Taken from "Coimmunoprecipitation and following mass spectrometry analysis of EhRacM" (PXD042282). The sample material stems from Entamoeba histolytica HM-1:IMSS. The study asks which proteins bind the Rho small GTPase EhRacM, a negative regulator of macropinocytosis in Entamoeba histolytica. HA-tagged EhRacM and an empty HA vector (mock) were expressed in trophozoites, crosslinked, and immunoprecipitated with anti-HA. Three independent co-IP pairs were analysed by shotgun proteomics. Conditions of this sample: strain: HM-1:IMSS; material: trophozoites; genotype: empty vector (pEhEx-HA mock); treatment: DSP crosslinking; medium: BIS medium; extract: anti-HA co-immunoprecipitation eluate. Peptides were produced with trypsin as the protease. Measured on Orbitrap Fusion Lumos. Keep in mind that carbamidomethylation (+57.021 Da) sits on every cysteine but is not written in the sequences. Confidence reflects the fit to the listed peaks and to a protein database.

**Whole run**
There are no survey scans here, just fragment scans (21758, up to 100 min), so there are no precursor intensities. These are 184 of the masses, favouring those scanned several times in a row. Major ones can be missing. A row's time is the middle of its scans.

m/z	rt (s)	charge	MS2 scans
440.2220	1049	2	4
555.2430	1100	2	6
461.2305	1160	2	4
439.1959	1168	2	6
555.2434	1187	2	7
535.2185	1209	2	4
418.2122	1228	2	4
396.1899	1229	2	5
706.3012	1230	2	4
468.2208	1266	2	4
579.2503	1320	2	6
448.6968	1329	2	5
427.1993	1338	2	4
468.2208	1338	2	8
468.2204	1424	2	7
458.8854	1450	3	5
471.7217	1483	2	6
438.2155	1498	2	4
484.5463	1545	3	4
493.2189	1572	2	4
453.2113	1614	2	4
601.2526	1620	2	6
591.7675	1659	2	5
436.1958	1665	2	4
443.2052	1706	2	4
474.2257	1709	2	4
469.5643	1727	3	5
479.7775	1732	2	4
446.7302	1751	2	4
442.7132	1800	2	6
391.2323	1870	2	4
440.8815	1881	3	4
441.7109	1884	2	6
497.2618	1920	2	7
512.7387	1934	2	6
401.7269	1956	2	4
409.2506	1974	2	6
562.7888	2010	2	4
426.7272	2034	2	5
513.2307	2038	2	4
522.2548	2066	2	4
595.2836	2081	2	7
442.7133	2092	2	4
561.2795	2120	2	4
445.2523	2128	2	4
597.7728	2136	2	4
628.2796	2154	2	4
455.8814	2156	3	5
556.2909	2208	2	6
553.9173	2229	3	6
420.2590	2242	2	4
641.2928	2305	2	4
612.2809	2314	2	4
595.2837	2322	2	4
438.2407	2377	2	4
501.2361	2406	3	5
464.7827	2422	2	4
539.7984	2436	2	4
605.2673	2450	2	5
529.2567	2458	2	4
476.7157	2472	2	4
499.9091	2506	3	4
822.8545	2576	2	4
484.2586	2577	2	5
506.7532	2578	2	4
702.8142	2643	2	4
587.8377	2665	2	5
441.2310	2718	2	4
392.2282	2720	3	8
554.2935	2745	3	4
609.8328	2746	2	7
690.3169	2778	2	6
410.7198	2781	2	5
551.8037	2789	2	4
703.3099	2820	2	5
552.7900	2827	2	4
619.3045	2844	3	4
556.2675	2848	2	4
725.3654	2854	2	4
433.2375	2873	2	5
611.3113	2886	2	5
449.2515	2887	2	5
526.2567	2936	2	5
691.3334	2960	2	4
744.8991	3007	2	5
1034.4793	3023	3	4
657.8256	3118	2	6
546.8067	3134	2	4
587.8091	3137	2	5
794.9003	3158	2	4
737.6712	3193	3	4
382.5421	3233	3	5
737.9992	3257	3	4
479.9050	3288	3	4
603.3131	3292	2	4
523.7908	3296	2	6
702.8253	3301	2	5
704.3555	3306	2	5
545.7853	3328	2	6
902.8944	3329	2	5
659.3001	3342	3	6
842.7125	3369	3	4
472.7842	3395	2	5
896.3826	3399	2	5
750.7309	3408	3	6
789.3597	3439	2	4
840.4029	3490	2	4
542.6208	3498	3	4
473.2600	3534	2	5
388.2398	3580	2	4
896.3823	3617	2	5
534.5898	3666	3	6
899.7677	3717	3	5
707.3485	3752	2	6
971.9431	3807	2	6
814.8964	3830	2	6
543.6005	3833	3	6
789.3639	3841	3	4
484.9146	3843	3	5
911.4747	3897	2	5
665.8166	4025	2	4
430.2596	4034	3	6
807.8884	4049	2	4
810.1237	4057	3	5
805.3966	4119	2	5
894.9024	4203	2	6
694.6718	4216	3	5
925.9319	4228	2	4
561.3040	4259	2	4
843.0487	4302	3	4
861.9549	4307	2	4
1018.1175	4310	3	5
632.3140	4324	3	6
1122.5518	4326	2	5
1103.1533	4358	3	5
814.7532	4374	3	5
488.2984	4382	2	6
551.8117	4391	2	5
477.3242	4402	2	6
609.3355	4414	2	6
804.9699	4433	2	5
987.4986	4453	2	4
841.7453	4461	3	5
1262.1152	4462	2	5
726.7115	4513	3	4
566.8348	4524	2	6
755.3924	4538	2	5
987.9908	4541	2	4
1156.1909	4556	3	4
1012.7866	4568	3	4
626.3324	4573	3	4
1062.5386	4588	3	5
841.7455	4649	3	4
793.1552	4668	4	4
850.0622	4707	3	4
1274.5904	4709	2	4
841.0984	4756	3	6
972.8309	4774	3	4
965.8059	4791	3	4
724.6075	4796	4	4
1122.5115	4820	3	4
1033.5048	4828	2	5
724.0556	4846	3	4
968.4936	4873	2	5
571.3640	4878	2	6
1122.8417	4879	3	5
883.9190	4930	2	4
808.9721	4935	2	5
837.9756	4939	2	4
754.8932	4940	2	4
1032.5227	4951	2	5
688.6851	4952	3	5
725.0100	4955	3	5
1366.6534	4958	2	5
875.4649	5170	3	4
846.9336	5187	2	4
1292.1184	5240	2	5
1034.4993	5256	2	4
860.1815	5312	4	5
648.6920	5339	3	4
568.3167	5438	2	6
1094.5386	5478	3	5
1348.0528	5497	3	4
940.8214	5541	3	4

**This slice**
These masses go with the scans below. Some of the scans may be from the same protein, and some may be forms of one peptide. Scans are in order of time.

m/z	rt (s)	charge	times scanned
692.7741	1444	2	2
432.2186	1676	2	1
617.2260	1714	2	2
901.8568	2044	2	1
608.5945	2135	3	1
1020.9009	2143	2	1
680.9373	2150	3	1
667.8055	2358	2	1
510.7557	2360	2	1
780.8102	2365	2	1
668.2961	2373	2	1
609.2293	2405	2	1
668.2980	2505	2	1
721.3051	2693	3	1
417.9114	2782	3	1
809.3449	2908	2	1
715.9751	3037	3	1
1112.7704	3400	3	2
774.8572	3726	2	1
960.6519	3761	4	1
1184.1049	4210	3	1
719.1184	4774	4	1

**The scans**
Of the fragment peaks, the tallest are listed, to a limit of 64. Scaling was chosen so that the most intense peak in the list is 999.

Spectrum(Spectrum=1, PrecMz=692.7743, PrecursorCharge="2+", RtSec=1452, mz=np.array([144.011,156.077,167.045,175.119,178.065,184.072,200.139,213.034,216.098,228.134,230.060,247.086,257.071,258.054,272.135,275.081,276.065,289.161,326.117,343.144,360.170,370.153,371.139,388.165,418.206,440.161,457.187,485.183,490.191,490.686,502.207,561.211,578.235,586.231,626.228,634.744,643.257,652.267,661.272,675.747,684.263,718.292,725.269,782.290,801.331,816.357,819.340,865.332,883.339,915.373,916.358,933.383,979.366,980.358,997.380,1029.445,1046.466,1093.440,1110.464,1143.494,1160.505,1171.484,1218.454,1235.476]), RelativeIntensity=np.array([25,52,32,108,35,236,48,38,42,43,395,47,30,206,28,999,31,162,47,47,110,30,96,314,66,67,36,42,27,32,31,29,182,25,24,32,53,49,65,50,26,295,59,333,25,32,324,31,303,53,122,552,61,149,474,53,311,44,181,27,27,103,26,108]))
Putative IDs:
1. CNLNTGM(ox)CENR [99%]
Protein: Galactose/N-acetyl-D-galactosamine lectin heavy subunit 1 (hgl1, P32022) (or a close relative)
Labelled peaks:
m/z 275.081: b2
m/z 933.383: y8-CH4SO
m/z 997.380: y8
m/z 782.290: y6
m/z 819.340: y7-CH4SO
m/z 388.165: b3
m/z 1046.466: y9-CH4SO
m/z 883.339: y7
m/z 718.292: y6-CH4SO
m/z 258.054: b2-NH3
m/z 578.235: y4
m/z 1110.464: y9
m/z 289.161: y2
m/z 980.358: y8-NH3
m/z 360.170: a3
m/z 175.119: y1
m/z 371.139: b3-NH3
m/z 418.206: y3
m/z 661.272: y5-CH4SO
m/z 979.366: y8-H2O
m/z 725.269: y5
m/z 643.257: b6-NH3
m/z 200.139: internal NL-CO
m/z 247.086: a2
m/z 1093.440: y9-NH3
m/z 228.134: internal NL
m/z 485.183: b4-NH3
m/z 216.098: internal NT
m/z 490.686: y8-NH3++
m/z 865.332: y7-H2O
m/z 502.207: b4
m/z 257.071: b2-H2O
m/z 370.153: b3-H2O
m/z 561.211: y4-NH3
m/z 272.135: y2-NH3
m/z 1160.505: y10-CH4SO
m/z 490.191: y8-H2O++
m/z 684.263: prec-NH3++
m/z 586.231: b5-NH3

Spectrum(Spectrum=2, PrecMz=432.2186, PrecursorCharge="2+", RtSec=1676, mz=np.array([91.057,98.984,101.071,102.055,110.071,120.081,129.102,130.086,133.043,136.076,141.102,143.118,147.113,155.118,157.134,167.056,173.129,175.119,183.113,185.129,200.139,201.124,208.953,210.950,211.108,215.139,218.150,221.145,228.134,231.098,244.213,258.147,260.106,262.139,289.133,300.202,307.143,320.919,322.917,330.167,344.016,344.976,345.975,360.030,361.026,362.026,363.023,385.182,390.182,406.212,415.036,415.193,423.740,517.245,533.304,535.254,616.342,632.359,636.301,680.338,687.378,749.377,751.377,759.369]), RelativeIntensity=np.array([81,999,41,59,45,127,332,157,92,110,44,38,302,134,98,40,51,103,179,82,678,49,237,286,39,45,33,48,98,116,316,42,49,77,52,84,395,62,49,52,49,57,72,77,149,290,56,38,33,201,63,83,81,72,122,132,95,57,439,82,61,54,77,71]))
Putative IDs:
1. NLTEVCK [99%]
Protein: Galactose/N-acetyl-D-galactosamine lectin heavy subunit 1 (hgl1, P32022)
Labelled peaks:
m/z 200.139: a2
m/z 636.301: y5
m/z 307.143: y2
m/z 129.102: y1-H2O
m/z 147.113: y1
m/z 406.212: y3
m/z 130.086: y1-NH3
m/z 535.254: y4
m/z 228.134: b2
m/z 133.043: imm. C(cam)
m/z 517.245: y4-H2O
m/z 102.055: imm. E
m/z 330.167: internal TEV
m/z 289.133: y2-H2O
m/z 211.108: b2-NH3

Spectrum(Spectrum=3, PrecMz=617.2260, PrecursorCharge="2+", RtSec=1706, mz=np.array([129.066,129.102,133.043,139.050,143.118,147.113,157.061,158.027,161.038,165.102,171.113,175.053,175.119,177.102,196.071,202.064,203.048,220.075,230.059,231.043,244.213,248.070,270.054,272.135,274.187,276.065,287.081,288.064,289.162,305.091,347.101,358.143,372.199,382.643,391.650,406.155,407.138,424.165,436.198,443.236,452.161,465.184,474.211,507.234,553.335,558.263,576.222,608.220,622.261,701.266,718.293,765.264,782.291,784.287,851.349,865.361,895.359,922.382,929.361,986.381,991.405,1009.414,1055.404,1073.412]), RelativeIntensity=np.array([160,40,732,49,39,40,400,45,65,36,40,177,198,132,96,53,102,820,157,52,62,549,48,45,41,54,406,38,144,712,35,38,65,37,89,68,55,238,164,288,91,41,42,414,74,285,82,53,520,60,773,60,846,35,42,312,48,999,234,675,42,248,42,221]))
Putative IDs:
1. CSGFCDAM(ox)NR [99%]
Protein: Galactose/N-acetyl-D-galactosamine lectin heavy subunit 1 (hgl1, P32022) (or a close relative)
Labelled peaks:
m/z 922.382: y8-CH4SO
m/z 782.291: y6
m/z 220.075: a2
m/z 718.293: y6-CH4SO
m/z 133.043: a1
m/z 305.091: b3
m/z 986.381: y8
m/z 248.070: b2
m/z 622.261: y5
m/z 507.234: y4
m/z 287.081: b3-H2O
m/z 865.361: y7-CH4SO
m/z 443.236: y4-CH4SO
m/z 558.263: y5-CH4SO
m/z 1009.414: y9-CH4SO
m/z 424.165: a4
m/z 929.361: y7
m/z 1073.412: y9
m/z 175.119: y1
m/z 436.198: y3
m/z 230.059: b2-H2O
m/z 289.162: y2
m/z 452.161: b4
m/z 391.650: y6++
m/z 372.199: y3-CH4SO
m/z 765.264: y6-NH3
m/z 276.065: internal CD
m/z 608.220: prec-H2O++
m/z 272.135: y2-NH3
m/z 1055.404: y9-H2O
m/z 465.184: y7++
m/z 382.643: y6-H2O++
m/z 347.101: internal CDA

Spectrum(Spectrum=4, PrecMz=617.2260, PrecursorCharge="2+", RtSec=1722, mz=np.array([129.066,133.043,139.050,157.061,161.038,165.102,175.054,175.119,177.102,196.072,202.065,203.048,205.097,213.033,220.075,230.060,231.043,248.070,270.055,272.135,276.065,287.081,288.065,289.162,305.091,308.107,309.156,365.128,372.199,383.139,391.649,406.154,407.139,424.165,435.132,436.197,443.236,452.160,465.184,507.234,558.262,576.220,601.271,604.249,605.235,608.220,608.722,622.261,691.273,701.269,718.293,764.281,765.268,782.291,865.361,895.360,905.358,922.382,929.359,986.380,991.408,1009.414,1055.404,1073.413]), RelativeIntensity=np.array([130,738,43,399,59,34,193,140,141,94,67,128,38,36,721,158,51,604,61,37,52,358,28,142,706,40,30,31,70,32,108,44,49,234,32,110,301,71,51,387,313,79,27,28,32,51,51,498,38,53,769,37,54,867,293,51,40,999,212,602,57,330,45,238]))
Same precursor as scan 3 and at about the same time. Recurring here: that scan's y4, y5, y6, y6++, y7, y7++, y8 and y9.
Putative IDs:
1. CSGFCDAM(ox)NR [99%]
Protein: Galactose/N-acetyl-D-galactosamine lectin heavy subunit 1 (hgl1, P32022) (or a close relative)
Labelled peaks:
m/z 922.382: y8-CH4SO
m/z 782.291: y6
m/z 718.293: y6-CH4SO
m/z 133.043: a1
m/z 220.075: a2
m/z 305.091: b3
m/z 248.070: b2
m/z 986.380: y8
m/z 622.261: y5
m/z 507.234: y4
m/z 287.081: b3-H2O
m/z 1009.414: y9-CH4SO
m/z 558.262: y5-CH4SO
m/z 443.236: y4-CH4SO
m/z 865.361: y7-CH4SO
m/z 1073.413: y9
m/z 424.165: a4
m/z 929.359: y7
m/z 230.060: b2-H2O
m/z 289.162: y2
m/z 177.102: internal GF-CO
m/z 175.119: y1
m/z 436.197: y3
m/z 391.649: y6++
m/z 452.160: b4
m/z 372.199: y3-CH4SO
m/z 765.268: y6-NH3
m/z 276.065: internal CD
m/z 465.184: y7++
m/z 608.722: prec-H2O++ M+1
m/z 608.220: prec-H2O++
m/z 1055.404: y9-H2O
m/z 308.107: internal FC
m/z 205.097: internal GF
m/z 272.135: y2-NH3
m/z 764.281: y6-H2O
m/z 383.139: y6-NH3++
m/z 605.235: y5-NH3
m/z 365.128: internal GFC
m/z 604.249: y5-H2O

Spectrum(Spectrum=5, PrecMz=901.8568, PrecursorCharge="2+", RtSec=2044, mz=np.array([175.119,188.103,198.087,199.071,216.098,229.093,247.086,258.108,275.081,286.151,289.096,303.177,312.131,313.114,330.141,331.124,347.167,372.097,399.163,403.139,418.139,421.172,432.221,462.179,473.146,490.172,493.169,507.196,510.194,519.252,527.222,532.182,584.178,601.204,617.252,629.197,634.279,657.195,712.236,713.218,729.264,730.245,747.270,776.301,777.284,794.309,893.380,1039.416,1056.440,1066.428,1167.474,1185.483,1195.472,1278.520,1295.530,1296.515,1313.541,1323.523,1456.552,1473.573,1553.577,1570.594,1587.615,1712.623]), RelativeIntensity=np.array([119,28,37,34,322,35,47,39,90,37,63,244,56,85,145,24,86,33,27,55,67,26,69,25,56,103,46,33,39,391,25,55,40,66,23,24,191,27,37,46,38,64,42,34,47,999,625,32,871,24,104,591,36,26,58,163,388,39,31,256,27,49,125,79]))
Putative IDs:
1. TNNCQEYVCDSEQR [99%]
Protein: Galactose/N-acetyl-D-galactosamine lectin heavy subunit 1 (hgl1, P32022)
Labelled peaks:
m/z 794.309: y6
m/z 1056.440: y8
m/z 893.380: y7
m/z 1185.483: y9
m/z 519.252: y4
m/z 1313.541: y10
m/z 216.098: b2
m/z 1473.573: y11
m/z 303.177: y2
m/z 634.279: y5
m/z 1296.515: y10-NH3
m/z 330.141: b3
m/z 1587.615: y12
m/z 175.119: y1
m/z 1167.474: y9-H2O
m/z 490.172: b4
m/z 275.081: internal NC
m/z 313.114: b3-NH3
m/z 432.221: y3
m/z 418.139: internal CQE
m/z 601.204: b5-NH3
m/z 730.245: b6-NH3
m/z 289.096: internal CQ
m/z 1295.530: y10-H2O
m/z 473.146: b4-NH3
m/z 312.131: b3-H2O
m/z 403.139: internal NCQ
m/z 532.182: internal NCQE
m/z 1570.594: y12-NH3
m/z 777.284: y6-NH3
m/z 247.086: internal NC-CO
m/z 747.270: b6
m/z 258.108: internal QE
m/z 729.264: b6-H2O
m/z 286.151: y2-NH3
m/z 198.087: b2-H2O
m/z 229.093: internal NN
m/z 776.301: y6-H2O
m/z 199.071: b2-NH3
m/z 1039.416: y8-NH3
m/z 1456.552: y11-NH3
m/z 188.103: a2
m/z 421.172: internal QEY
m/z 462.179: a4
m/z 617.252: y5-NH3

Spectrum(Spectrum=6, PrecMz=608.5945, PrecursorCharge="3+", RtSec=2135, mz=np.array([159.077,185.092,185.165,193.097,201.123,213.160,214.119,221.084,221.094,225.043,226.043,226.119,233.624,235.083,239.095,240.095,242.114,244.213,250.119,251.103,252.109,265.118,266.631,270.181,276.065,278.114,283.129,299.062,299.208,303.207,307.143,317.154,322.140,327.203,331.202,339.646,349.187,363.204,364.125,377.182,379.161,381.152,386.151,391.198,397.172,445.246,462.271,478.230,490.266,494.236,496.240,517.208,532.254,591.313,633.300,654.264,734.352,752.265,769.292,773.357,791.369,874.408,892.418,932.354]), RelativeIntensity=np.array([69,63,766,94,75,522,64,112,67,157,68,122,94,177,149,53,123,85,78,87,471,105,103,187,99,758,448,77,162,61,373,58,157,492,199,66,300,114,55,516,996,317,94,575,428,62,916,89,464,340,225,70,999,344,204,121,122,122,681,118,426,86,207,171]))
Putative IDs:
1. NHEICDYTGTTPQCK [99%]
Protein: Galactose/N-acetyl-D-galactosamine lectin heavy subunit 1 (hgl1, P32022)
Labelled peaks:
m/z 532.254: y4
m/z 769.292: b6
m/z 252.109: b2
m/z 791.369: y7
m/z 307.143: y2
m/z 494.236: b4
m/z 381.152: b3
m/z 892.418: y8
m/z 633.300: y5
m/z 235.083: b2-NH3
m/z 932.354: b7
m/z 322.140: internal YTG
m/z 752.265: b6-NH3
m/z 734.352: y6
m/z 654.264: b5
m/z 773.357: y7-H2O
m/z 266.631: y4++
m/z 386.151: internal PQC
m/z 874.408: y8-H2O
m/z 517.208: b8++
m/z 317.154: y5++
m/z 364.125: b3-NH3

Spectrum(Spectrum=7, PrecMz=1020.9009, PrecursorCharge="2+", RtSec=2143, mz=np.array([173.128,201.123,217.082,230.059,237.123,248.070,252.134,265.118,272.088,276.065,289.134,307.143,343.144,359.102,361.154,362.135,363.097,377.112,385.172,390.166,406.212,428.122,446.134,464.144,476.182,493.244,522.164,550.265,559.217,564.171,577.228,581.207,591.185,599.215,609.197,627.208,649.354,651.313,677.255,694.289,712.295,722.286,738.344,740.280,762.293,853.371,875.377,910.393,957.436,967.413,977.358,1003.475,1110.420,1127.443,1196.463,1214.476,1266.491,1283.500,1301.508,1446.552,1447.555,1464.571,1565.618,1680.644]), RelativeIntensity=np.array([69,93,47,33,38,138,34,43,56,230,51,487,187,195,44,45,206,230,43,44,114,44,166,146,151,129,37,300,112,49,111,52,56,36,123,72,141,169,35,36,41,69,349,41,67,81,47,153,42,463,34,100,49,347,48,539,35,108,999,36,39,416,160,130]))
Putative IDs:
1. LSCDTYSSCGGDSTGSVCK [99%]
Protein: Galactose/N-acetyl-D-galactosamine lectin heavy subunit 1 (hgl1, P32022) (or a close relative)
Labelled peaks:
m/z 1301.508: y13
m/z 1214.476: y12
m/z 307.143: y2
m/z 967.413: y10
m/z 1464.571: y14
m/z 738.344: y7
m/z 1127.443: y11
m/z 550.265: y5
m/z 276.065: internal CD
m/z 377.112: internal CDT
m/z 363.097: internal SCD
m/z 359.102: internal CDT-H2O
m/z 343.144: b3-H2O
m/z 651.313: y6
m/z 1565.618: y15
m/z 910.393: y9
m/z 476.182: b4
m/z 464.144: internal SCDT
m/z 248.070: internal SC
m/z 1680.644: y16
m/z 493.244: y4
m/z 406.212: y3
m/z 559.217: b5-H2O
m/z 577.228: b5
m/z 1283.500: y13-H2O
m/z 201.123: b2
m/z 853.371: y8
m/z 173.128: a2
m/z 722.286: b6-H2O
m/z 289.134: y2-H2O
m/z 1110.420: y11-NH3
m/z 1196.463: y12-H2O
m/z 217.082: internal DT
m/z 361.154: b3
m/z 265.118: internal TY
m/z 1447.555: y14-NH3
m/z 237.123: internal TY-CO
m/z 1446.552: y14-H2O
m/z 230.059: internal SC-H2O

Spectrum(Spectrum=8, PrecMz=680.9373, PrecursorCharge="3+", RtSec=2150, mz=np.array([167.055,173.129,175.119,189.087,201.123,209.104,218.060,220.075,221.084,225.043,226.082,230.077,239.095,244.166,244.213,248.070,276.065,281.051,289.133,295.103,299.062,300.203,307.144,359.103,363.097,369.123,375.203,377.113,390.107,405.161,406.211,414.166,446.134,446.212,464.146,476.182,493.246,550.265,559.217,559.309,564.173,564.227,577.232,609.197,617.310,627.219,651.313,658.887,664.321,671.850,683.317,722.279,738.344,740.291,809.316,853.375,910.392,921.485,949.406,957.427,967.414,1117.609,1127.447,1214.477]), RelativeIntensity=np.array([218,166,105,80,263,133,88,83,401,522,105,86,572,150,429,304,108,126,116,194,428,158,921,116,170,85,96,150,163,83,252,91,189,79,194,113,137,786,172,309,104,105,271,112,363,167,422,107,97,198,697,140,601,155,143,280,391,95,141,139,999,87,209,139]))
The same neutral mass as scan 7, in a different charge state and at about the same time. Shared peaks include scan 7's y5, y6, y7, y8, y9, y10, y11 and y12.
Putative IDs:
1. LSCDTYSSCGGDSTGSVCK [99%]
Protein: Galactose/N-acetyl-D-galactosamine lectin heavy subunit 1 (hgl1, P32022) (or a close relative)
Labelled peaks:
m/z 967.414: y10
m/z 307.144: y2
m/z 550.265: y5
m/z 738.344: y7
m/z 651.313: y6
m/z 910.392: y9
m/z 248.070: internal SC
m/z 853.375: y8
m/z 577.232: b5
m/z 201.123: b2
m/z 406.211: y3
m/z 1127.447: y11
m/z 464.146: internal SCDT
m/z 559.217: b5-H2O
m/z 363.097: internal SCD
m/z 173.129: a2
m/z 390.107: internal CGGD
m/z 740.291: b6
m/z 377.113: internal CDT
m/z 809.316: b7-H2O
m/z 949.406: y10-H2O
m/z 722.279: b6-H2O
m/z 1214.477: y12
m/z 493.246: y4
m/z 359.103: internal CDT-H2O
m/z 289.133: y2-H2O
m/z 476.182: b4
m/z 276.065: internal CD
m/z 564.227: y11++
m/z 218.060: internal CG
m/z 230.077: internal GGD
m/z 220.075: internal SC-CO
m/z 189.087: internal ST

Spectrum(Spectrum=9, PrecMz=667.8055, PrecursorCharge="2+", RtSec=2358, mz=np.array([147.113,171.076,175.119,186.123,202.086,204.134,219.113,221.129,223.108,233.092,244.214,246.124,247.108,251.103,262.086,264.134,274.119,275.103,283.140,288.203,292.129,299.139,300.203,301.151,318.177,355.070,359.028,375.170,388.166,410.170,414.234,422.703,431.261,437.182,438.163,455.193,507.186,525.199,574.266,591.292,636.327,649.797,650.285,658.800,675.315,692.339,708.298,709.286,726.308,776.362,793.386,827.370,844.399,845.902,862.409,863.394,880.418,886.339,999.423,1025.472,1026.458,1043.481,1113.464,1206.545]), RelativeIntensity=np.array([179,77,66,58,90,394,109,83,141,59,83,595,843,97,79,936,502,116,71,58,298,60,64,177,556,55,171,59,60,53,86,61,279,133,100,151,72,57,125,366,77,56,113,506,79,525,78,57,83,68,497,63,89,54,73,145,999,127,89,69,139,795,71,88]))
Putative IDs:
1. QYYSTTCLNGK [99%]
Protein: Galactose/N-acetyl-D-galactosamine lectin heavy subunit 1 (hgl1, P32022)
Labelled peaks:
m/z 880.418: y8
m/z 264.134: a2
m/z 1043.481: y9
m/z 318.177: y3
m/z 692.339: y6
m/z 658.800: prec-H2O++
m/z 274.119: b2-H2O
m/z 793.386: y7
m/z 204.134: y2
m/z 591.292: y5
m/z 292.129: b2
m/z 431.261: y4
m/z 147.113: y1
m/z 301.151: y3-NH3
m/z 455.193: b3
m/z 863.394: y8-NH3
m/z 223.108: internal YS-CO
m/z 1026.458: y9-NH3
m/z 437.182: b3-H2O
m/z 886.339: b7-H2O
m/z 574.266: y5-NH3
m/z 275.103: b2-NH3
m/z 438.163: b3-NH3
m/z 251.103: internal YS
m/z 999.423: b8-H2O
m/z 1206.545: y10
m/z 414.234: y4-NH3
m/z 726.308: b6-H2O
m/z 262.086: internal TC
m/z 675.315: y6-NH3
m/z 862.409: y8-H2O
m/z 1113.464: b9-H2O
m/z 1025.472: y9-H2O
m/z 776.362: y7-NH3
m/z 388.166: internal CLN
m/z 233.092: internal YS-H2O
m/z 375.170: internal TCL
m/z 186.123: y2-H2O
m/z 525.199: b4-NH3

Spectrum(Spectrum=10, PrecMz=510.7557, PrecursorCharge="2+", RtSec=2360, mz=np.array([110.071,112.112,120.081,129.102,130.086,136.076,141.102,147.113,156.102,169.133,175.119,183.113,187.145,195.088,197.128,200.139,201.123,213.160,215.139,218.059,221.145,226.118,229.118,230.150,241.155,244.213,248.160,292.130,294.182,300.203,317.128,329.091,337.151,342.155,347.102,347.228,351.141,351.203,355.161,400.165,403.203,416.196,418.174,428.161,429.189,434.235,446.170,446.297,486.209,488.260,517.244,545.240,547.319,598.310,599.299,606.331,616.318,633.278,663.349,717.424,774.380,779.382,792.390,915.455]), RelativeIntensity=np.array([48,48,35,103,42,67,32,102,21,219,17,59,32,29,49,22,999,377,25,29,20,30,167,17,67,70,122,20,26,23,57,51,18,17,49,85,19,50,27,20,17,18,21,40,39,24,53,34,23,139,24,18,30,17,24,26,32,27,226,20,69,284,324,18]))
Putative IDs:
1. DLEGCVVTK [99%]
Protein: Galactose/N-acetyl-D-galactosamine lectin heavy subunit 1 (hgl1, P32022) (or a close relative)
Labelled peaks:
m/z 201.123: a2
m/z 792.390: y7
m/z 663.349: y6
m/z 229.118: b2
m/z 248.160: y2
m/z 129.102: y1-H2O
m/z 147.113: y1
m/z 347.228: y3
m/z 774.380: y7-H2O
m/z 317.128: internal GCV
m/z 446.170: internal EGCV
m/z 329.091: internal EGC-H2O
m/z 347.102: internal EGC
m/z 130.086: y1-NH3
m/z 446.297: y4
m/z 218.059: internal GC
m/z 606.331: y5
m/z 215.139: y4-NH3++
m/z 416.196: internal GCVV
m/z 230.150: y2-H2O

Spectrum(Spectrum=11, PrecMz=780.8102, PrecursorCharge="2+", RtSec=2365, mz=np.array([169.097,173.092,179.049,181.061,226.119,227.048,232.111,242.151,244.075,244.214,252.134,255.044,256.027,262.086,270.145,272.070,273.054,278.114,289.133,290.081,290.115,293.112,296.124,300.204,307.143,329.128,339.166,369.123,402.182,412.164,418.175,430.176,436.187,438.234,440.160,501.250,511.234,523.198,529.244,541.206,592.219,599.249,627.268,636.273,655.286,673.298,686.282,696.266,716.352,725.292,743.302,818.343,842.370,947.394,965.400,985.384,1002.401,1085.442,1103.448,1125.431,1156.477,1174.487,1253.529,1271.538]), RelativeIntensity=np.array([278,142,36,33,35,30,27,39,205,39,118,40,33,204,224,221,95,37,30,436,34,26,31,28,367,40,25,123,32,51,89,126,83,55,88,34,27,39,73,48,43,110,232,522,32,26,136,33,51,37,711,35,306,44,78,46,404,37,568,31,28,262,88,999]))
Putative IDs:
1. ECPATCVGSYECK [99%]
Protein: Galactose/N-acetyl-D-galactosamine lectin heavy subunit 1 (hgl1, P32022)
Labelled peaks:
m/z 1271.538: y11
m/z 743.302: y6
m/z 1103.448: y9
m/z 636.273: y11++
m/z 290.081: b2
m/z 1002.401: y8
m/z 307.143: y2
m/z 842.370: y7
m/z 169.097: internal PA
m/z 1174.487: y10
m/z 627.268: y11-H2O++
m/z 270.145: internal PAT
m/z 272.070: b2-H2O
m/z 262.086: a2
m/z 173.092: internal AT
m/z 686.282: y5
m/z 430.176: internal CPAT
m/z 369.123: b3-H2O
m/z 252.134: internal PAT-H2O
m/z 599.249: y4
m/z 418.175: y3-H2O
m/z 440.160: b4-H2O
m/z 1253.529: y11-H2O
m/z 436.187: y3
m/z 529.244: internal PATCV
m/z 541.206: b5-H2O
m/z 329.128: internal CPA
m/z 1085.442: y9-H2O
m/z 725.292: y6-H2O
m/z 290.115: y2-NH3
m/z 1125.431: b10
m/z 289.133: y2-H2O
m/z 1156.477: y10-H2O
m/z 293.112: internal YE

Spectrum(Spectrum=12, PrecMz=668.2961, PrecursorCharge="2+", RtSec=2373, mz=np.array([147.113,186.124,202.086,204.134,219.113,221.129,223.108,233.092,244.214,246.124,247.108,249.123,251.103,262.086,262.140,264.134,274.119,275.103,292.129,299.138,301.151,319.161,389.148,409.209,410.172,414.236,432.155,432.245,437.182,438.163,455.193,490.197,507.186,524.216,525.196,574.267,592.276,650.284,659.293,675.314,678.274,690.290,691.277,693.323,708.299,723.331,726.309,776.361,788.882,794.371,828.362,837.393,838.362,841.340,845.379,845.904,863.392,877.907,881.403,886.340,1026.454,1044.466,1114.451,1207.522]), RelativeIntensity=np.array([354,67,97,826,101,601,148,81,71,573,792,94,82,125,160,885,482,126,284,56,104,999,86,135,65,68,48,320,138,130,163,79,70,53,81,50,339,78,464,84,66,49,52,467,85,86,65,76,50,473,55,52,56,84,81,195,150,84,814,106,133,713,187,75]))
Relative to scan 9, the neutral mass is about 0.98 Da heavier. The peaks in common include that scan's b2, b3, y1 and y2. Moved by the same mass: scan 9's y3 to 319.161, y4 to 432.245, y5 to 592.276, y6 to 693.323, y7 to 794.371.
Putative IDs:
1. QYYSTTCLN(deam)GK [99%]
Protein: Galactose/N-acetyl-D-galactosamine lectin heavy subunit 1 (hgl1, P32022)
Labelled peaks:
m/z 319.161: y3
m/z 264.134: a2
m/z 204.134: y2
m/z 881.403: y8
m/z 1044.466: y9
m/z 274.119: b2-H2O
m/z 794.371: y7
m/z 693.323: y6
m/z 659.293: prec-H2O++
m/z 147.113: y1
m/z 592.276: y5
m/z 432.245: y4
m/z 292.129: b2
m/z 1114.451: b9-H2O
m/z 455.193: b3
m/z 863.392: y8-H2O
m/z 223.108: internal YS-CO
m/z 437.182: b3-H2O
m/z 1026.454: y9-H2O
m/z 438.163: b3-NH3
m/z 275.103: b2-NH3
m/z 262.086: internal TC
m/z 886.340: b7-H2O
m/z 301.151: y3-H2O
m/z 389.148: internal CLN(deam)
m/z 675.314: y6-H2O
m/z 251.103: internal YS
m/z 233.092: internal YS-H2O
m/z 525.196: b4-NH3
m/z 490.197: internal TCLN(deam)
m/z 776.361: y7-H2O
m/z 1207.522: y10
m/z 414.236: y4-H2O
m/z 186.124: y2-H2O
m/z 726.309: b6-H2O
m/z 524.216: b4-H2O

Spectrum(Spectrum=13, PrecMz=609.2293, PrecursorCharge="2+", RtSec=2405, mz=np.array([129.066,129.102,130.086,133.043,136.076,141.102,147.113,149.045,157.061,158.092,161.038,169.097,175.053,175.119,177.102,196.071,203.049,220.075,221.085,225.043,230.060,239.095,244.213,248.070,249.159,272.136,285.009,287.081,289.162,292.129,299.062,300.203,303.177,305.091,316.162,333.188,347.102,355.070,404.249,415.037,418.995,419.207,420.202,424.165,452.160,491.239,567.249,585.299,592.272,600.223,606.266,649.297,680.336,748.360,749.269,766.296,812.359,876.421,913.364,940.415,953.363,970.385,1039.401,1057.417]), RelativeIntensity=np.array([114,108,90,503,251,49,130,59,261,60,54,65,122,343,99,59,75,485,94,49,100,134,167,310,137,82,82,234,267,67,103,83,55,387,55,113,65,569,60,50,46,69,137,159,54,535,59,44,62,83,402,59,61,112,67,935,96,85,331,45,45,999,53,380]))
Relative to scan 3, the neutral mass is about 15.99 Da lighter. Recurring here: scan 3's b2, b3, b4, y1 and y2. Moved by the same mass: scan 3's y3 to 420.202, y4 to 491.239, y5 to 606.266, y6 to 766.296, y7 to 913.364.
Putative IDs:
1. CSGFCDAMNR [99%]
Protein: Galactose/N-acetyl-D-galactosamine lectin heavy subunit 1 (hgl1, P32022) (or a close relative)
Labelled peaks:
m/z 970.385: y8
m/z 766.296: y6
m/z 491.239: y4
m/z 133.043: a1
m/z 220.075: a2
m/z 606.266: y5
m/z 305.091: b3
m/z 1057.417: y9
m/z 175.119: y1
m/z 913.364: y7
m/z 248.070: b2
m/z 289.162: y2
m/z 287.081: b3-H2O
m/z 424.165: a4
m/z 420.202: y3
m/z 230.060: b2-H2O
m/z 600.223: prec-H2O++
m/z 272.136: y2-NH3
m/z 749.269: y6-NH3
m/z 292.129: internal SGF
m/z 347.102: internal CDA
m/z 158.092: y1-NH3
m/z 452.160: b4
m/z 1039.401: y9-H2O
m/z 953.363: y8-NH3

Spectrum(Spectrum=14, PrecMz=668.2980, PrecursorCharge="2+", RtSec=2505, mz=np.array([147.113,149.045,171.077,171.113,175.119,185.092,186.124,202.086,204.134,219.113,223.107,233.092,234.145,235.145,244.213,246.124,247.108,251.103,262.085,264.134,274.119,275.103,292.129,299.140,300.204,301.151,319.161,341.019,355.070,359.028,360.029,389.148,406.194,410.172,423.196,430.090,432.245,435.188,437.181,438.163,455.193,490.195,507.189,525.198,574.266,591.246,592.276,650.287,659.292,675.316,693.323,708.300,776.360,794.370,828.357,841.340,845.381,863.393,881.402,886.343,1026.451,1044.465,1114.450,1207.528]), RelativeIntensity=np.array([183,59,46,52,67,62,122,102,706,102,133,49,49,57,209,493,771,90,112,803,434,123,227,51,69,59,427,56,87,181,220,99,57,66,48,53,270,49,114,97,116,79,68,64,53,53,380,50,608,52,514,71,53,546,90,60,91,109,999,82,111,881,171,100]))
The same precursor as scan 12, but 2 min later. Recurring here: that scan's y3, y4, y5, y6, y7, y8, y9 and y10.
Putative IDs:
1. QYYSTTCLN(deam)GK [99%]
Protein: Galactose/N-acetyl-D-galactosamine lectin heavy subunit 1 (hgl1, P32022)
Labelled peaks:
m/z 881.402: y8
m/z 1044.465: y9
m/z 264.134: a2
m/z 204.134: y2
m/z 659.292: prec-H2O++
m/z 794.370: y7
m/z 693.323: y6
m/z 274.119: b2-H2O
m/z 319.161: y3
m/z 592.276: y5
m/z 432.245: y4
m/z 292.129: b2
m/z 147.113: y1
m/z 1114.450: b9-H2O
m/z 223.107: internal YS-CO
m/z 275.103: b2-NH3
m/z 186.124: y2-H2O
m/z 455.193: b3
m/z 437.181: b3-H2O
m/z 262.085: internal TC
m/z 1026.451: y9-H2O
m/z 863.393: y8-H2O
m/z 1207.528: y10
m/z 389.148: internal CLN(deam)
m/z 438.163: b3-NH3
m/z 251.103: internal YS
m/z 886.343: b7-H2O
m/z 490.195: internal TCLN(deam)
m/z 525.198: b4-NH3
m/z 301.151: y3-H2O
m/z 776.360: y7-H2O
m/z 675.316: y6-H2O
m/z 233.092: internal YS-H2O

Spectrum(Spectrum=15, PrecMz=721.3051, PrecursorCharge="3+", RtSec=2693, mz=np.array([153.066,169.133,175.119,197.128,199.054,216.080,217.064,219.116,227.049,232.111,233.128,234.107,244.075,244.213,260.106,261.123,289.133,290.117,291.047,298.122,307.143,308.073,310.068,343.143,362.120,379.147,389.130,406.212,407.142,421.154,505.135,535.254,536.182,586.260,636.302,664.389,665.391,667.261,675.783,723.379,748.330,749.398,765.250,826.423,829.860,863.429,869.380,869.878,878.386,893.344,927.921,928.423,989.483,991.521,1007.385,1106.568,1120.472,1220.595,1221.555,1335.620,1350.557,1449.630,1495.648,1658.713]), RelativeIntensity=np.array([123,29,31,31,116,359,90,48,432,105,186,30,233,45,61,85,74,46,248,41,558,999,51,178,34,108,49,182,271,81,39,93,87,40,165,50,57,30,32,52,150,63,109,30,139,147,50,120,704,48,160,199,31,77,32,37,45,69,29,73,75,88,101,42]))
Relative to scan 2, this peptide measures about 1298.47 Da heavier. Shared peaks include that scan's y2, y3, y4 and y5.
Putative IDs:
1. CM(ox)VPYCDNDKNLTEVCK [99%]
Protein: Galactose/N-acetyl-D-galactosamine lectin heavy subunit 1 (hgl1, P32022)
Labelled peaks:
m/z 308.073: b2
m/z 878.386: y14++
m/z 307.143: y2
m/z 407.142: b3
m/z 244.075: b2-CH4SO
m/z 928.423: y15++ M+1
m/z 233.128: internal PY-CO
m/z 406.212: y3
m/z 343.143: b3-CH4SO
m/z 636.302: y5
m/z 927.921: y15++
m/z 748.330: y12++
m/z 863.429: y7
m/z 829.860: y13++
m/z 869.878: y14-NH3++
m/z 765.250: internal PYCDND
m/z 379.147: a3
m/z 232.111: internal VC-CO
m/z 1495.648: y12
m/z 535.254: y4
m/z 536.182: internal PYCD
m/z 261.123: internal PY
m/z 421.154: internal PYC
m/z 991.521: y8
m/z 289.133: y2-H2O
m/z 1335.620: y11
m/z 1220.595: y10
m/z 260.106: internal VC
m/z 869.380: y14-H2O++
m/z 389.130: b3-H2O
m/z 290.117: y2-NH3
m/z 1658.713: y13
m/z 505.135: internal CDND
m/z 197.128: internal VP
m/z 667.261: b5
m/z 169.133: internal VP-CO

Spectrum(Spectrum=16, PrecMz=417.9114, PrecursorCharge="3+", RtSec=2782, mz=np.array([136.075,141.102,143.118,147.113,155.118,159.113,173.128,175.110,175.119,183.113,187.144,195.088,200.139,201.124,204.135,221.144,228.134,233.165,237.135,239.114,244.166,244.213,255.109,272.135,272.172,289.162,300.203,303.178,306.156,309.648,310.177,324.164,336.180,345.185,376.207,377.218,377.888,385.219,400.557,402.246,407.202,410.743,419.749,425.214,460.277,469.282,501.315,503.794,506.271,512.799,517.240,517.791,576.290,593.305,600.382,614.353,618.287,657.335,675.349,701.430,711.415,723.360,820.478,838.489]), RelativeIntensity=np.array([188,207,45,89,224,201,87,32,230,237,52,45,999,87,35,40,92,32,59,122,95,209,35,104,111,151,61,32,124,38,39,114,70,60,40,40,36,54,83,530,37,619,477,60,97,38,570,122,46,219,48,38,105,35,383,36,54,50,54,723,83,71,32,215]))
Putative IDs:
1. NISVHTVVLNR [99%]
Protein: Galactose/N-acetyl-D-galactosamine lectin heavy subunit 1 (hgl1, P32022) (or a close relative)
Labelled peaks:
m/z 200.139: a2
m/z 701.430: y6
m/z 410.743: y7-H2O++
m/z 501.315: y4
m/z 402.246: y3
m/z 419.749: y7++
m/z 600.382: y5
m/z 183.113: internal IS-H2O
m/z 175.119: y1
m/z 512.799: y9++
m/z 838.489: y7
m/z 289.162: y2
m/z 306.156: internal SVH-H2O
m/z 503.794: y9-H2O++
m/z 239.114: internal HT
m/z 324.164: internal SVH
m/z 272.135: y2-NH3
m/z 460.277: y8-H2O++
m/z 228.134: b2
m/z 201.124: internal IS
m/z 173.128: internal IS-CO
m/z 425.214: internal SVHT
m/z 237.135: internal VH
m/z 385.219: y3-NH3
m/z 376.207: b7++
m/z 469.282: y8++
m/z 820.478: y7-H2O

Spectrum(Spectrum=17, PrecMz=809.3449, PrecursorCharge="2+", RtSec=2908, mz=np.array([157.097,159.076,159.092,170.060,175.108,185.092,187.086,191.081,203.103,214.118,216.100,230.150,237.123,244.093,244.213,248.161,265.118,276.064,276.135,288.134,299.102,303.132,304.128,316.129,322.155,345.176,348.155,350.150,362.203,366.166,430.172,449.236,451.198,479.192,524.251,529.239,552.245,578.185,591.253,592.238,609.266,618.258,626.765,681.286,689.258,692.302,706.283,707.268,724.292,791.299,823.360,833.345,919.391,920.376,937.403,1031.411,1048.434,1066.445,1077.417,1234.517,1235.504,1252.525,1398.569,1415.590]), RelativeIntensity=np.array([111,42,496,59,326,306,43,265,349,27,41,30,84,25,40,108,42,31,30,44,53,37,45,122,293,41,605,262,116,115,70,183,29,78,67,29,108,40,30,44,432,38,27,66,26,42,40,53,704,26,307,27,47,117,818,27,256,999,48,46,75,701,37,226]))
Putative IDs:
1. TTYWENVDCSNTK [99%]
Protein: Galactose/N-acetyl-D-galactosamine lectin heavy subunit 1 (hgl1, P32022) (or a close relative)
Labelled peaks:
m/z 1066.445: y9
m/z 937.403: y8
m/z 724.292: y6
m/z 1252.525: y10
m/z 348.155: b3-H2O
m/z 159.092: imm. W
m/z 609.266: y5
m/z 203.103: b2
m/z 175.108: a2
m/z 823.360: y7
m/z 185.092: b2-H2O
m/z 322.155: internal YW-CO
m/z 350.150: internal YW
m/z 1048.434: y9-H2O
m/z 1415.590: y11
m/z 449.236: y4
m/z 316.129: internal WE
m/z 920.376: y8-NH3
m/z 362.203: y3
m/z 366.166: b3
m/z 552.245: b4
m/z 248.161: y2
m/z 237.123: internal TY-CO
m/z 479.192: internal YWE
m/z 1235.504: y10-NH3
m/z 430.172: internal WEN
m/z 524.251: a4
m/z 681.286: b5
m/z 707.268: y6-NH3
m/z 919.391: y8-H2O
m/z 1234.517: y10-H2O
m/z 592.238: y5-NH3
m/z 288.134: internal WE-CO
m/z 265.118: internal TY
m/z 345.176: y3-NH3
m/z 706.283: y6-H2O
m/z 618.258: y10-NH3++
m/z 303.132: internal SNT
m/z 1398.569: y11-NH3
m/z 276.064: internal DC
m/z 230.150: y2-H2O
m/z 591.253: y5-H2O
m/z 529.239: internal WENV
m/z 451.198: internal TYW
m/z 214.118: internal NV
m/z 626.765: y10++
m/z 244.093: internal EN

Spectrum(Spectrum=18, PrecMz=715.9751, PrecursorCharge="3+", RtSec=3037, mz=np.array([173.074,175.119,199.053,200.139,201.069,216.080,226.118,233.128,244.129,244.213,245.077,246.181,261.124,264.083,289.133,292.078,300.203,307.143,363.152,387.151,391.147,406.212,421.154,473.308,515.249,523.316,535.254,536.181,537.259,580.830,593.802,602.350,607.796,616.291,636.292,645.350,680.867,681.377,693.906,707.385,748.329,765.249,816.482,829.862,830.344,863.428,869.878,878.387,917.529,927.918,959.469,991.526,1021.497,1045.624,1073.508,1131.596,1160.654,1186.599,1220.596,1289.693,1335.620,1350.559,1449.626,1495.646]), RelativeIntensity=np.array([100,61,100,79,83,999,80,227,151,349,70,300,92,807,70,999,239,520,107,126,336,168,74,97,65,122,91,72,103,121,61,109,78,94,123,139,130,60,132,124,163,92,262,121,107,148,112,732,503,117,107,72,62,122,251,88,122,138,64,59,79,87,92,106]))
Relative to scan 15, this peptide measures about 15.99 Da lighter. Recurring here: scan 15's y8, y10, y11, y12, y12++, y13++, y14++ and y15++. Shifted by that mass: scan 15's b2 to 292.078, b3 to 391.147.
Putative IDs:
1. CMVPYCDNDKNLTEVCK [99%]
Protein: Galactose/N-acetyl-D-galactosamine lectin heavy subunit 1 (hgl1, P32022)
Labelled peaks:
m/z 292.078: b2
m/z 264.083: a2
m/z 878.387: y14++
m/z 307.143: y2
m/z 391.147: b3
m/z 233.128: internal PY-CO
m/z 406.212: y3
m/z 748.329: y12++
m/z 244.129: internal DK
m/z 863.428: y7
m/z 829.862: y13++
m/z 927.918: y15++
m/z 869.878: y14-NH3++
m/z 363.152: a3
m/z 1495.646: y12
m/z 765.249: internal PYCDND
m/z 261.124: internal PY
m/z 535.254: y4
m/z 1335.620: y11
m/z 421.154: internal PYC
m/z 991.526: y8
m/z 536.181: internal PYCD
m/z 289.133: y2-H2O
m/z 1220.596: y10

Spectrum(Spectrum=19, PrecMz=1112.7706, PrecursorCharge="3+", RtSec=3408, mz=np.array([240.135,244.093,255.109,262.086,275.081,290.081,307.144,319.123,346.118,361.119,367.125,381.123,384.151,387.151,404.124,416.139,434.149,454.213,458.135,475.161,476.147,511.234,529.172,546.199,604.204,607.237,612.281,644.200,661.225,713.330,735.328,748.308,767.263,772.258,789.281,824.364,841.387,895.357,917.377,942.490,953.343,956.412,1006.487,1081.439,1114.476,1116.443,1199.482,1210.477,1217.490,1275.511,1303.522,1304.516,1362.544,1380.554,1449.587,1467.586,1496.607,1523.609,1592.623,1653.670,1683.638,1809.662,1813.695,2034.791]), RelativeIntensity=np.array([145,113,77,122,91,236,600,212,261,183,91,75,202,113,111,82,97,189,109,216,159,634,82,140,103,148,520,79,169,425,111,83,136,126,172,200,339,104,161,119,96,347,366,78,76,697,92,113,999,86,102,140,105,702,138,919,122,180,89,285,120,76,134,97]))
Putative IDs:
1. ANCEADQKPSSDGYCWSYTCDQTTGFCK [99%]
Protein: Galactose/N-acetyl-D-galactosamine lectin heavy subunit 1 (hgl1, P32022)
Labelled peaks:
m/z 1217.490: y10
m/z 1467.586: y12
m/z 1380.554: y11
m/z 1116.443: y9
m/z 511.234: y4
m/z 307.144: y2
m/z 612.281: y5
m/z 713.330: y6
m/z 956.412: y8
m/z 841.387: y7
m/z 1653.670: y13
m/z 346.118: b3
m/z 290.081: internal CE
m/z 475.161: b4
m/z 824.364: y7-NH3
m/z 454.213: y3
m/z 361.119: internal CEA
m/z 1523.609: b14
m/z 789.281: b7
m/z 661.225: b6
m/z 917.377: b8
m/z 476.147: internal CEAD
m/z 607.237: internal PSSDGY
m/z 1304.516: b12 M+1
m/z 546.199: b5
m/z 1449.587: y12-H2O
m/z 1813.695: y14
m/z 772.258: b7-NH3
m/z 262.086: internal TC
m/z 1683.638: b15
m/z 1210.477: y20++
m/z 387.151: internal PSSD
m/z 244.093: internal DQ
m/z 404.124: internal NCE
m/z 458.135: b4-NH3
m/z 1362.544: y11-H2O
m/z 1303.522: b12
m/z 434.149: internal CWS
m/z 1199.482: y10-H2O
m/z 275.081: internal NC
m/z 416.139: internal CWS-H2O
m/z 529.172: b5-NH3
m/z 644.200: b6-NH3
m/z 381.123: internal GYC

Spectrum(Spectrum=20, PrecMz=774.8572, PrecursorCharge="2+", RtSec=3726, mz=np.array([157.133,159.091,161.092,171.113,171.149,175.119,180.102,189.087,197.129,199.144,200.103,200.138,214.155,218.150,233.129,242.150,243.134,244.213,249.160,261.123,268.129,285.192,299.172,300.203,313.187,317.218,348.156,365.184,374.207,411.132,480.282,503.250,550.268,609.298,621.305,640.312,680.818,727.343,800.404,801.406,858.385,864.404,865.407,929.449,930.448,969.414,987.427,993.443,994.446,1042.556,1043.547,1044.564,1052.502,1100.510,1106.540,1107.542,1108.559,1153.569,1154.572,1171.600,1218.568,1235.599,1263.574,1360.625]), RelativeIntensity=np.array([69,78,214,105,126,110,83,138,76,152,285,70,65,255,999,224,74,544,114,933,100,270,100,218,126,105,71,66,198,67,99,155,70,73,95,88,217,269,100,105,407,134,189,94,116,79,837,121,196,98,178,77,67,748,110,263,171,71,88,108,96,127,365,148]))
Putative IDs:
1. TSPYIEMSCYVAK [99%]
Protein: Galactose/N-acetyl-D-galactosamine lectin heavy subunit 1 (hgl1, P32022) (or a close relative)
Labelled peaks:
m/z 987.427: y8
m/z 1100.510: y9
m/z 858.385: y7
m/z 1263.574: y10
m/z 727.343: y6
m/z 218.150: y2
m/z 680.818: y11++
m/z 161.092: a2
m/z 374.207: internal PYI
m/z 503.250: internal PYIE
m/z 1360.625: y11
m/z 189.087: b2
m/z 317.218: y3
m/z 268.129: b3-H2O
m/z 480.282: y4
m/z 640.312: y5
m/z 969.414: y8-H2O
m/z 348.156: internal SPY
m/z 200.138: y2-H2O
m/z 411.132: internal SCY
Further peaks fit a co-eluting peptide: AAGIQLEGWANAM(ox)AK/2 at m/z 773.89, with b3 200.103, b4 313.187, y3 365.184, y5 550.268, y6 621.305, y8 864.404, y9 993.443

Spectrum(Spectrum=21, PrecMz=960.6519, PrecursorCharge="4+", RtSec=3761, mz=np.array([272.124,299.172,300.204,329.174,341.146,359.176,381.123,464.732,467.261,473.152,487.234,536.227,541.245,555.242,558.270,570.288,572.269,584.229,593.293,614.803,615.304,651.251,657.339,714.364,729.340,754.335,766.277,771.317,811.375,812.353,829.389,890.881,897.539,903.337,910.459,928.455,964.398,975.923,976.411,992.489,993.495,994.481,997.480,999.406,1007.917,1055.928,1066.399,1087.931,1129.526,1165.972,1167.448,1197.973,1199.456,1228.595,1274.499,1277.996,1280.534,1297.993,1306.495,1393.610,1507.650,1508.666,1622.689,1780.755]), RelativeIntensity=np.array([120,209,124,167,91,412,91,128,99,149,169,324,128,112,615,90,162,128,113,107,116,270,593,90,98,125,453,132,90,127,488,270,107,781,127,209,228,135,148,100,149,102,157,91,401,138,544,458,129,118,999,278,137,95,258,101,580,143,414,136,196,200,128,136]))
Putative IDs:
1. CVVQAVGDVSNVGCGYCSM(ox)GTDNIITYHDDCNSR [99%]
Protein: Galactose/N-acetyl-D-galactosamine lectin heavy subunit 1 (hgl1, P32022)
Labelled peaks:
m/z 1167.448: y9
m/z 903.337: y7
m/z 558.270: b5
m/z 657.339: b6
m/z 1280.534: y10
m/z 1066.399: y8
m/z 829.389: b8
m/z 1087.931: y18++
m/z 766.277: y6
m/z 1306.495: y22++
m/z 359.176: b3
m/z 1007.917: y17++
m/z 536.227: y4
m/z 1197.973: y20++
m/z 890.881: y15++
m/z 651.251: y5
m/z 1274.499: y22-CH4SO++
m/z 964.398: y16++
m/z 299.172: internal VQA
m/z 928.455: b9
m/z 1507.650: y12
m/z 487.234: b4
m/z 997.480: b10-H2O
m/z 1297.993: y22-NH3++
m/z 1055.928: y18-CH4SO++
m/z 1780.755: y15
m/z 1393.610: y11
m/z 975.923: y17-CH4SO++
m/z 1129.526: b11
m/z 541.245: b5-NH3
m/z 584.229: y9++
m/z 1622.689: y13
m/z 812.353: b8-NH3
m/z 754.335: y12++
m/z 272.124: internal VGD
m/z 1165.972: y20-CH4SO++
m/z 1277.996: y21++
m/z 1228.595: b12
m/z 381.123: internal CGY
m/z 999.406: y17-NH3++
m/z 714.364: b7
m/z 811.375: b8-H2O

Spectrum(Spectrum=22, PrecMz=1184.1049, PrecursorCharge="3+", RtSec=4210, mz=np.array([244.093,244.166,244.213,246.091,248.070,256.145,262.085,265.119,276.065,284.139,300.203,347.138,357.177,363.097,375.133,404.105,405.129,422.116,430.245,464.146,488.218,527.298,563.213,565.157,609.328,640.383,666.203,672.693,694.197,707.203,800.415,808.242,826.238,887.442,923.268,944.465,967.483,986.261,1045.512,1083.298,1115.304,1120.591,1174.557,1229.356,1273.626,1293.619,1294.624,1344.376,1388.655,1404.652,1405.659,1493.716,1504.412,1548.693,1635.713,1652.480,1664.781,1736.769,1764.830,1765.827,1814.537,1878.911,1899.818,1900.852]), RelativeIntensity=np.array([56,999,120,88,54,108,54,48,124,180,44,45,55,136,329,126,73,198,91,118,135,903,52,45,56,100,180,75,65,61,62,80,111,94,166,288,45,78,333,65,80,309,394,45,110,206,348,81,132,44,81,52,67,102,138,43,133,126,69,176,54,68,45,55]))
Putative IDs:
1. CTCPM(ox)CCENDCFYTSCDVETGSCIPWPK [99%]
Protein: Galactose/N-acetyl-D-galactosamine lectin heavy subunit 1 (hgl1, P32022) (or a close relative)
Labelled peaks:
m/z 244.166: y2
m/z 527.298: y4
m/z 1174.557: y10
m/z 1045.512: y9
m/z 375.133: internal CDV
m/z 944.465: y8
m/z 422.116: b3
m/z 666.203: b5
m/z 284.139: internal PW
m/z 1635.713: y14
m/z 363.097: internal SCD
m/z 1388.655: y12
m/z 1736.769: y15
m/z 404.105: b3-H2O
m/z 276.065: internal DC
m/z 464.146: internal TSCD
m/z 826.238: b6
m/z 1273.626: y11
m/z 256.145: internal PW-CO
m/z 1548.693: y13
m/z 640.383: y5
m/z 887.442: y7
m/z 430.245: y3
m/z 1344.376: b10
m/z 1115.304: b8
m/z 808.242: internal PM(ox)CCEN
m/z 986.261: b7
m/z 405.129: internal CPM(ox)
m/z 1504.412: b11
m/z 694.197: internal PM(ox)CCE
m/z 800.415: y6
m/z 244.093: internal EN
m/z 262.085: b2
m/z 1814.537: b13
m/z 248.070: internal SC
m/z 265.119: internal YT
m/z 1899.818: y16
m/z 1229.356: b9
m/z 565.157: internal CPM(ox)C

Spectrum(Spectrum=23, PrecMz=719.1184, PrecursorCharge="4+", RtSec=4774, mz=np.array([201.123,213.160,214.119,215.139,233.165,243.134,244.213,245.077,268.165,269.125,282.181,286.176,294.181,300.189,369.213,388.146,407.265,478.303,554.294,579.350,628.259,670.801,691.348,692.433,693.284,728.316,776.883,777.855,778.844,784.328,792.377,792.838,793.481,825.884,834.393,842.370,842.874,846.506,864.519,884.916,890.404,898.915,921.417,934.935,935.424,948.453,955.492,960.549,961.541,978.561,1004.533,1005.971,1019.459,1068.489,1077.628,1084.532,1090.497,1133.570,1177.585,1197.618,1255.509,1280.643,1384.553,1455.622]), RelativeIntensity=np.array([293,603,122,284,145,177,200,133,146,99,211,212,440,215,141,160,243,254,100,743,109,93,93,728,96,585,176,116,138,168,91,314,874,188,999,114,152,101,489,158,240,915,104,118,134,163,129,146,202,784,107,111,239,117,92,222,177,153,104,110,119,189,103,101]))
Putative IDs:
1. LVSLGPHYHEFTGNDEVNATITALFK [99%]
Protein: Galactose/N-acetyl-D-galactosamine lectin heavy subunit 1 (hgl1, P32022)
Labelled peaks:
m/z 834.393: b15++
m/z 898.915: b16++
m/z 793.481: y7
m/z 978.561: y9
m/z 579.350: y5
m/z 692.433: y6
m/z 213.160: b2
m/z 864.519: y8
m/z 294.181: y2
m/z 201.123: internal SL
m/z 215.139: internal TI
m/z 478.303: y4
m/z 407.265: y3
m/z 890.404: b16-NH3++
m/z 300.189: b3
m/z 286.176: internal ATI
m/z 282.181: b3-H2O
m/z 961.541: y9-NH3
m/z 1280.643: b11
m/z 825.884: b15-NH3++
m/z 776.883: b14++
m/z 948.453: b17++
m/z 388.146: internal TGND
m/z 1133.570: b10
m/z 268.165: internal LGP
m/z 960.549: y9-H2O
m/z 245.077: internal DE
m/z 214.119: internal VN
m/z 1004.533: b9
m/z 846.506: y8-H2O
m/z 691.348: b12++
m/z 1077.628: y10

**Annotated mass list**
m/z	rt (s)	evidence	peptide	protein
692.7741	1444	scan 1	CNLNTGM(ox)CENR	hgl1 (or a close relative)
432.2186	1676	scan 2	NLTEVCK	hgl1
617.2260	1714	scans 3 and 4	CSGFCDAM(ox)NR	hgl1 (or a close relative)
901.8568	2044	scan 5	TNNCQEYVCDSEQR	hgl1
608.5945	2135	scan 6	NHEICDYTGTTPQCK	hgl1
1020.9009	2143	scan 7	LSCDTYSSCGGDSTGSVCK	hgl1 (or a close relative)
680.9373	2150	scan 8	LSCDTYSSCGGDSTGSVCK	hgl1 (or a close relative)
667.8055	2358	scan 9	QYYSTTCLNGK	hgl1
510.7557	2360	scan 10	DLEGCVVTK	hgl1 (or a close relative)
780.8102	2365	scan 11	ECPATCVGSYECK	hgl1
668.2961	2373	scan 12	QYYSTTCLN(deam)GK	hgl1
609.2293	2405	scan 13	CSGFCDAMNR	hgl1 (or a close relative)
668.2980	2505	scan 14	QYYSTTCLN(deam)GK	hgl1
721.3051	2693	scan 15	CM(ox)VPYCDNDKNLTEVCK	hgl1
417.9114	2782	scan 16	NISVHTVVLNR	hgl1 (or a close relative)
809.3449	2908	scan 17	TTYWENVDCSNTK	hgl1 (or a close relative)
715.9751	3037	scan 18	CMVPYCDNDKNLTEVCK	hgl1
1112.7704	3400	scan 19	ANCEADQKPSSDGYCWSYTCDQTTGFCK	hgl1
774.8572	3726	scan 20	TSPYIEMSCYVAK	hgl1 (or a close relative)
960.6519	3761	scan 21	CVVQAVGDVSNVGCGYCSM(ox)GTDNIITYHDDCNSR	hgl1
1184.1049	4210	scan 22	CTCPM(ox)CCENDCFYTSCDVETGSCIPWPK	hgl1 (or a close relative)
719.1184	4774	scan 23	LVSLGPHYHEFTGNDEVNATITALFK	hgl1

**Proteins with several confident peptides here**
- Scans 1, 2, 3, 4, 5, 6, 7, 8, 9, 10, 11, 12, 13, 14, 15, 16, 17, 18, 19, 20, 21, 22 and 23: 17 peptides of Galactose/N-acetyl-D-galactosamine lectin heavy subunit 1 (hgl1, P32022). These scans cover residues 337-347, 360-385, 400-437, 445-466, 477-493, 496-523, 536-549, 560-602, 626-640, 664-676 and 691-735 of its 1293 residues. 8 of the peptides could also come from a close relative.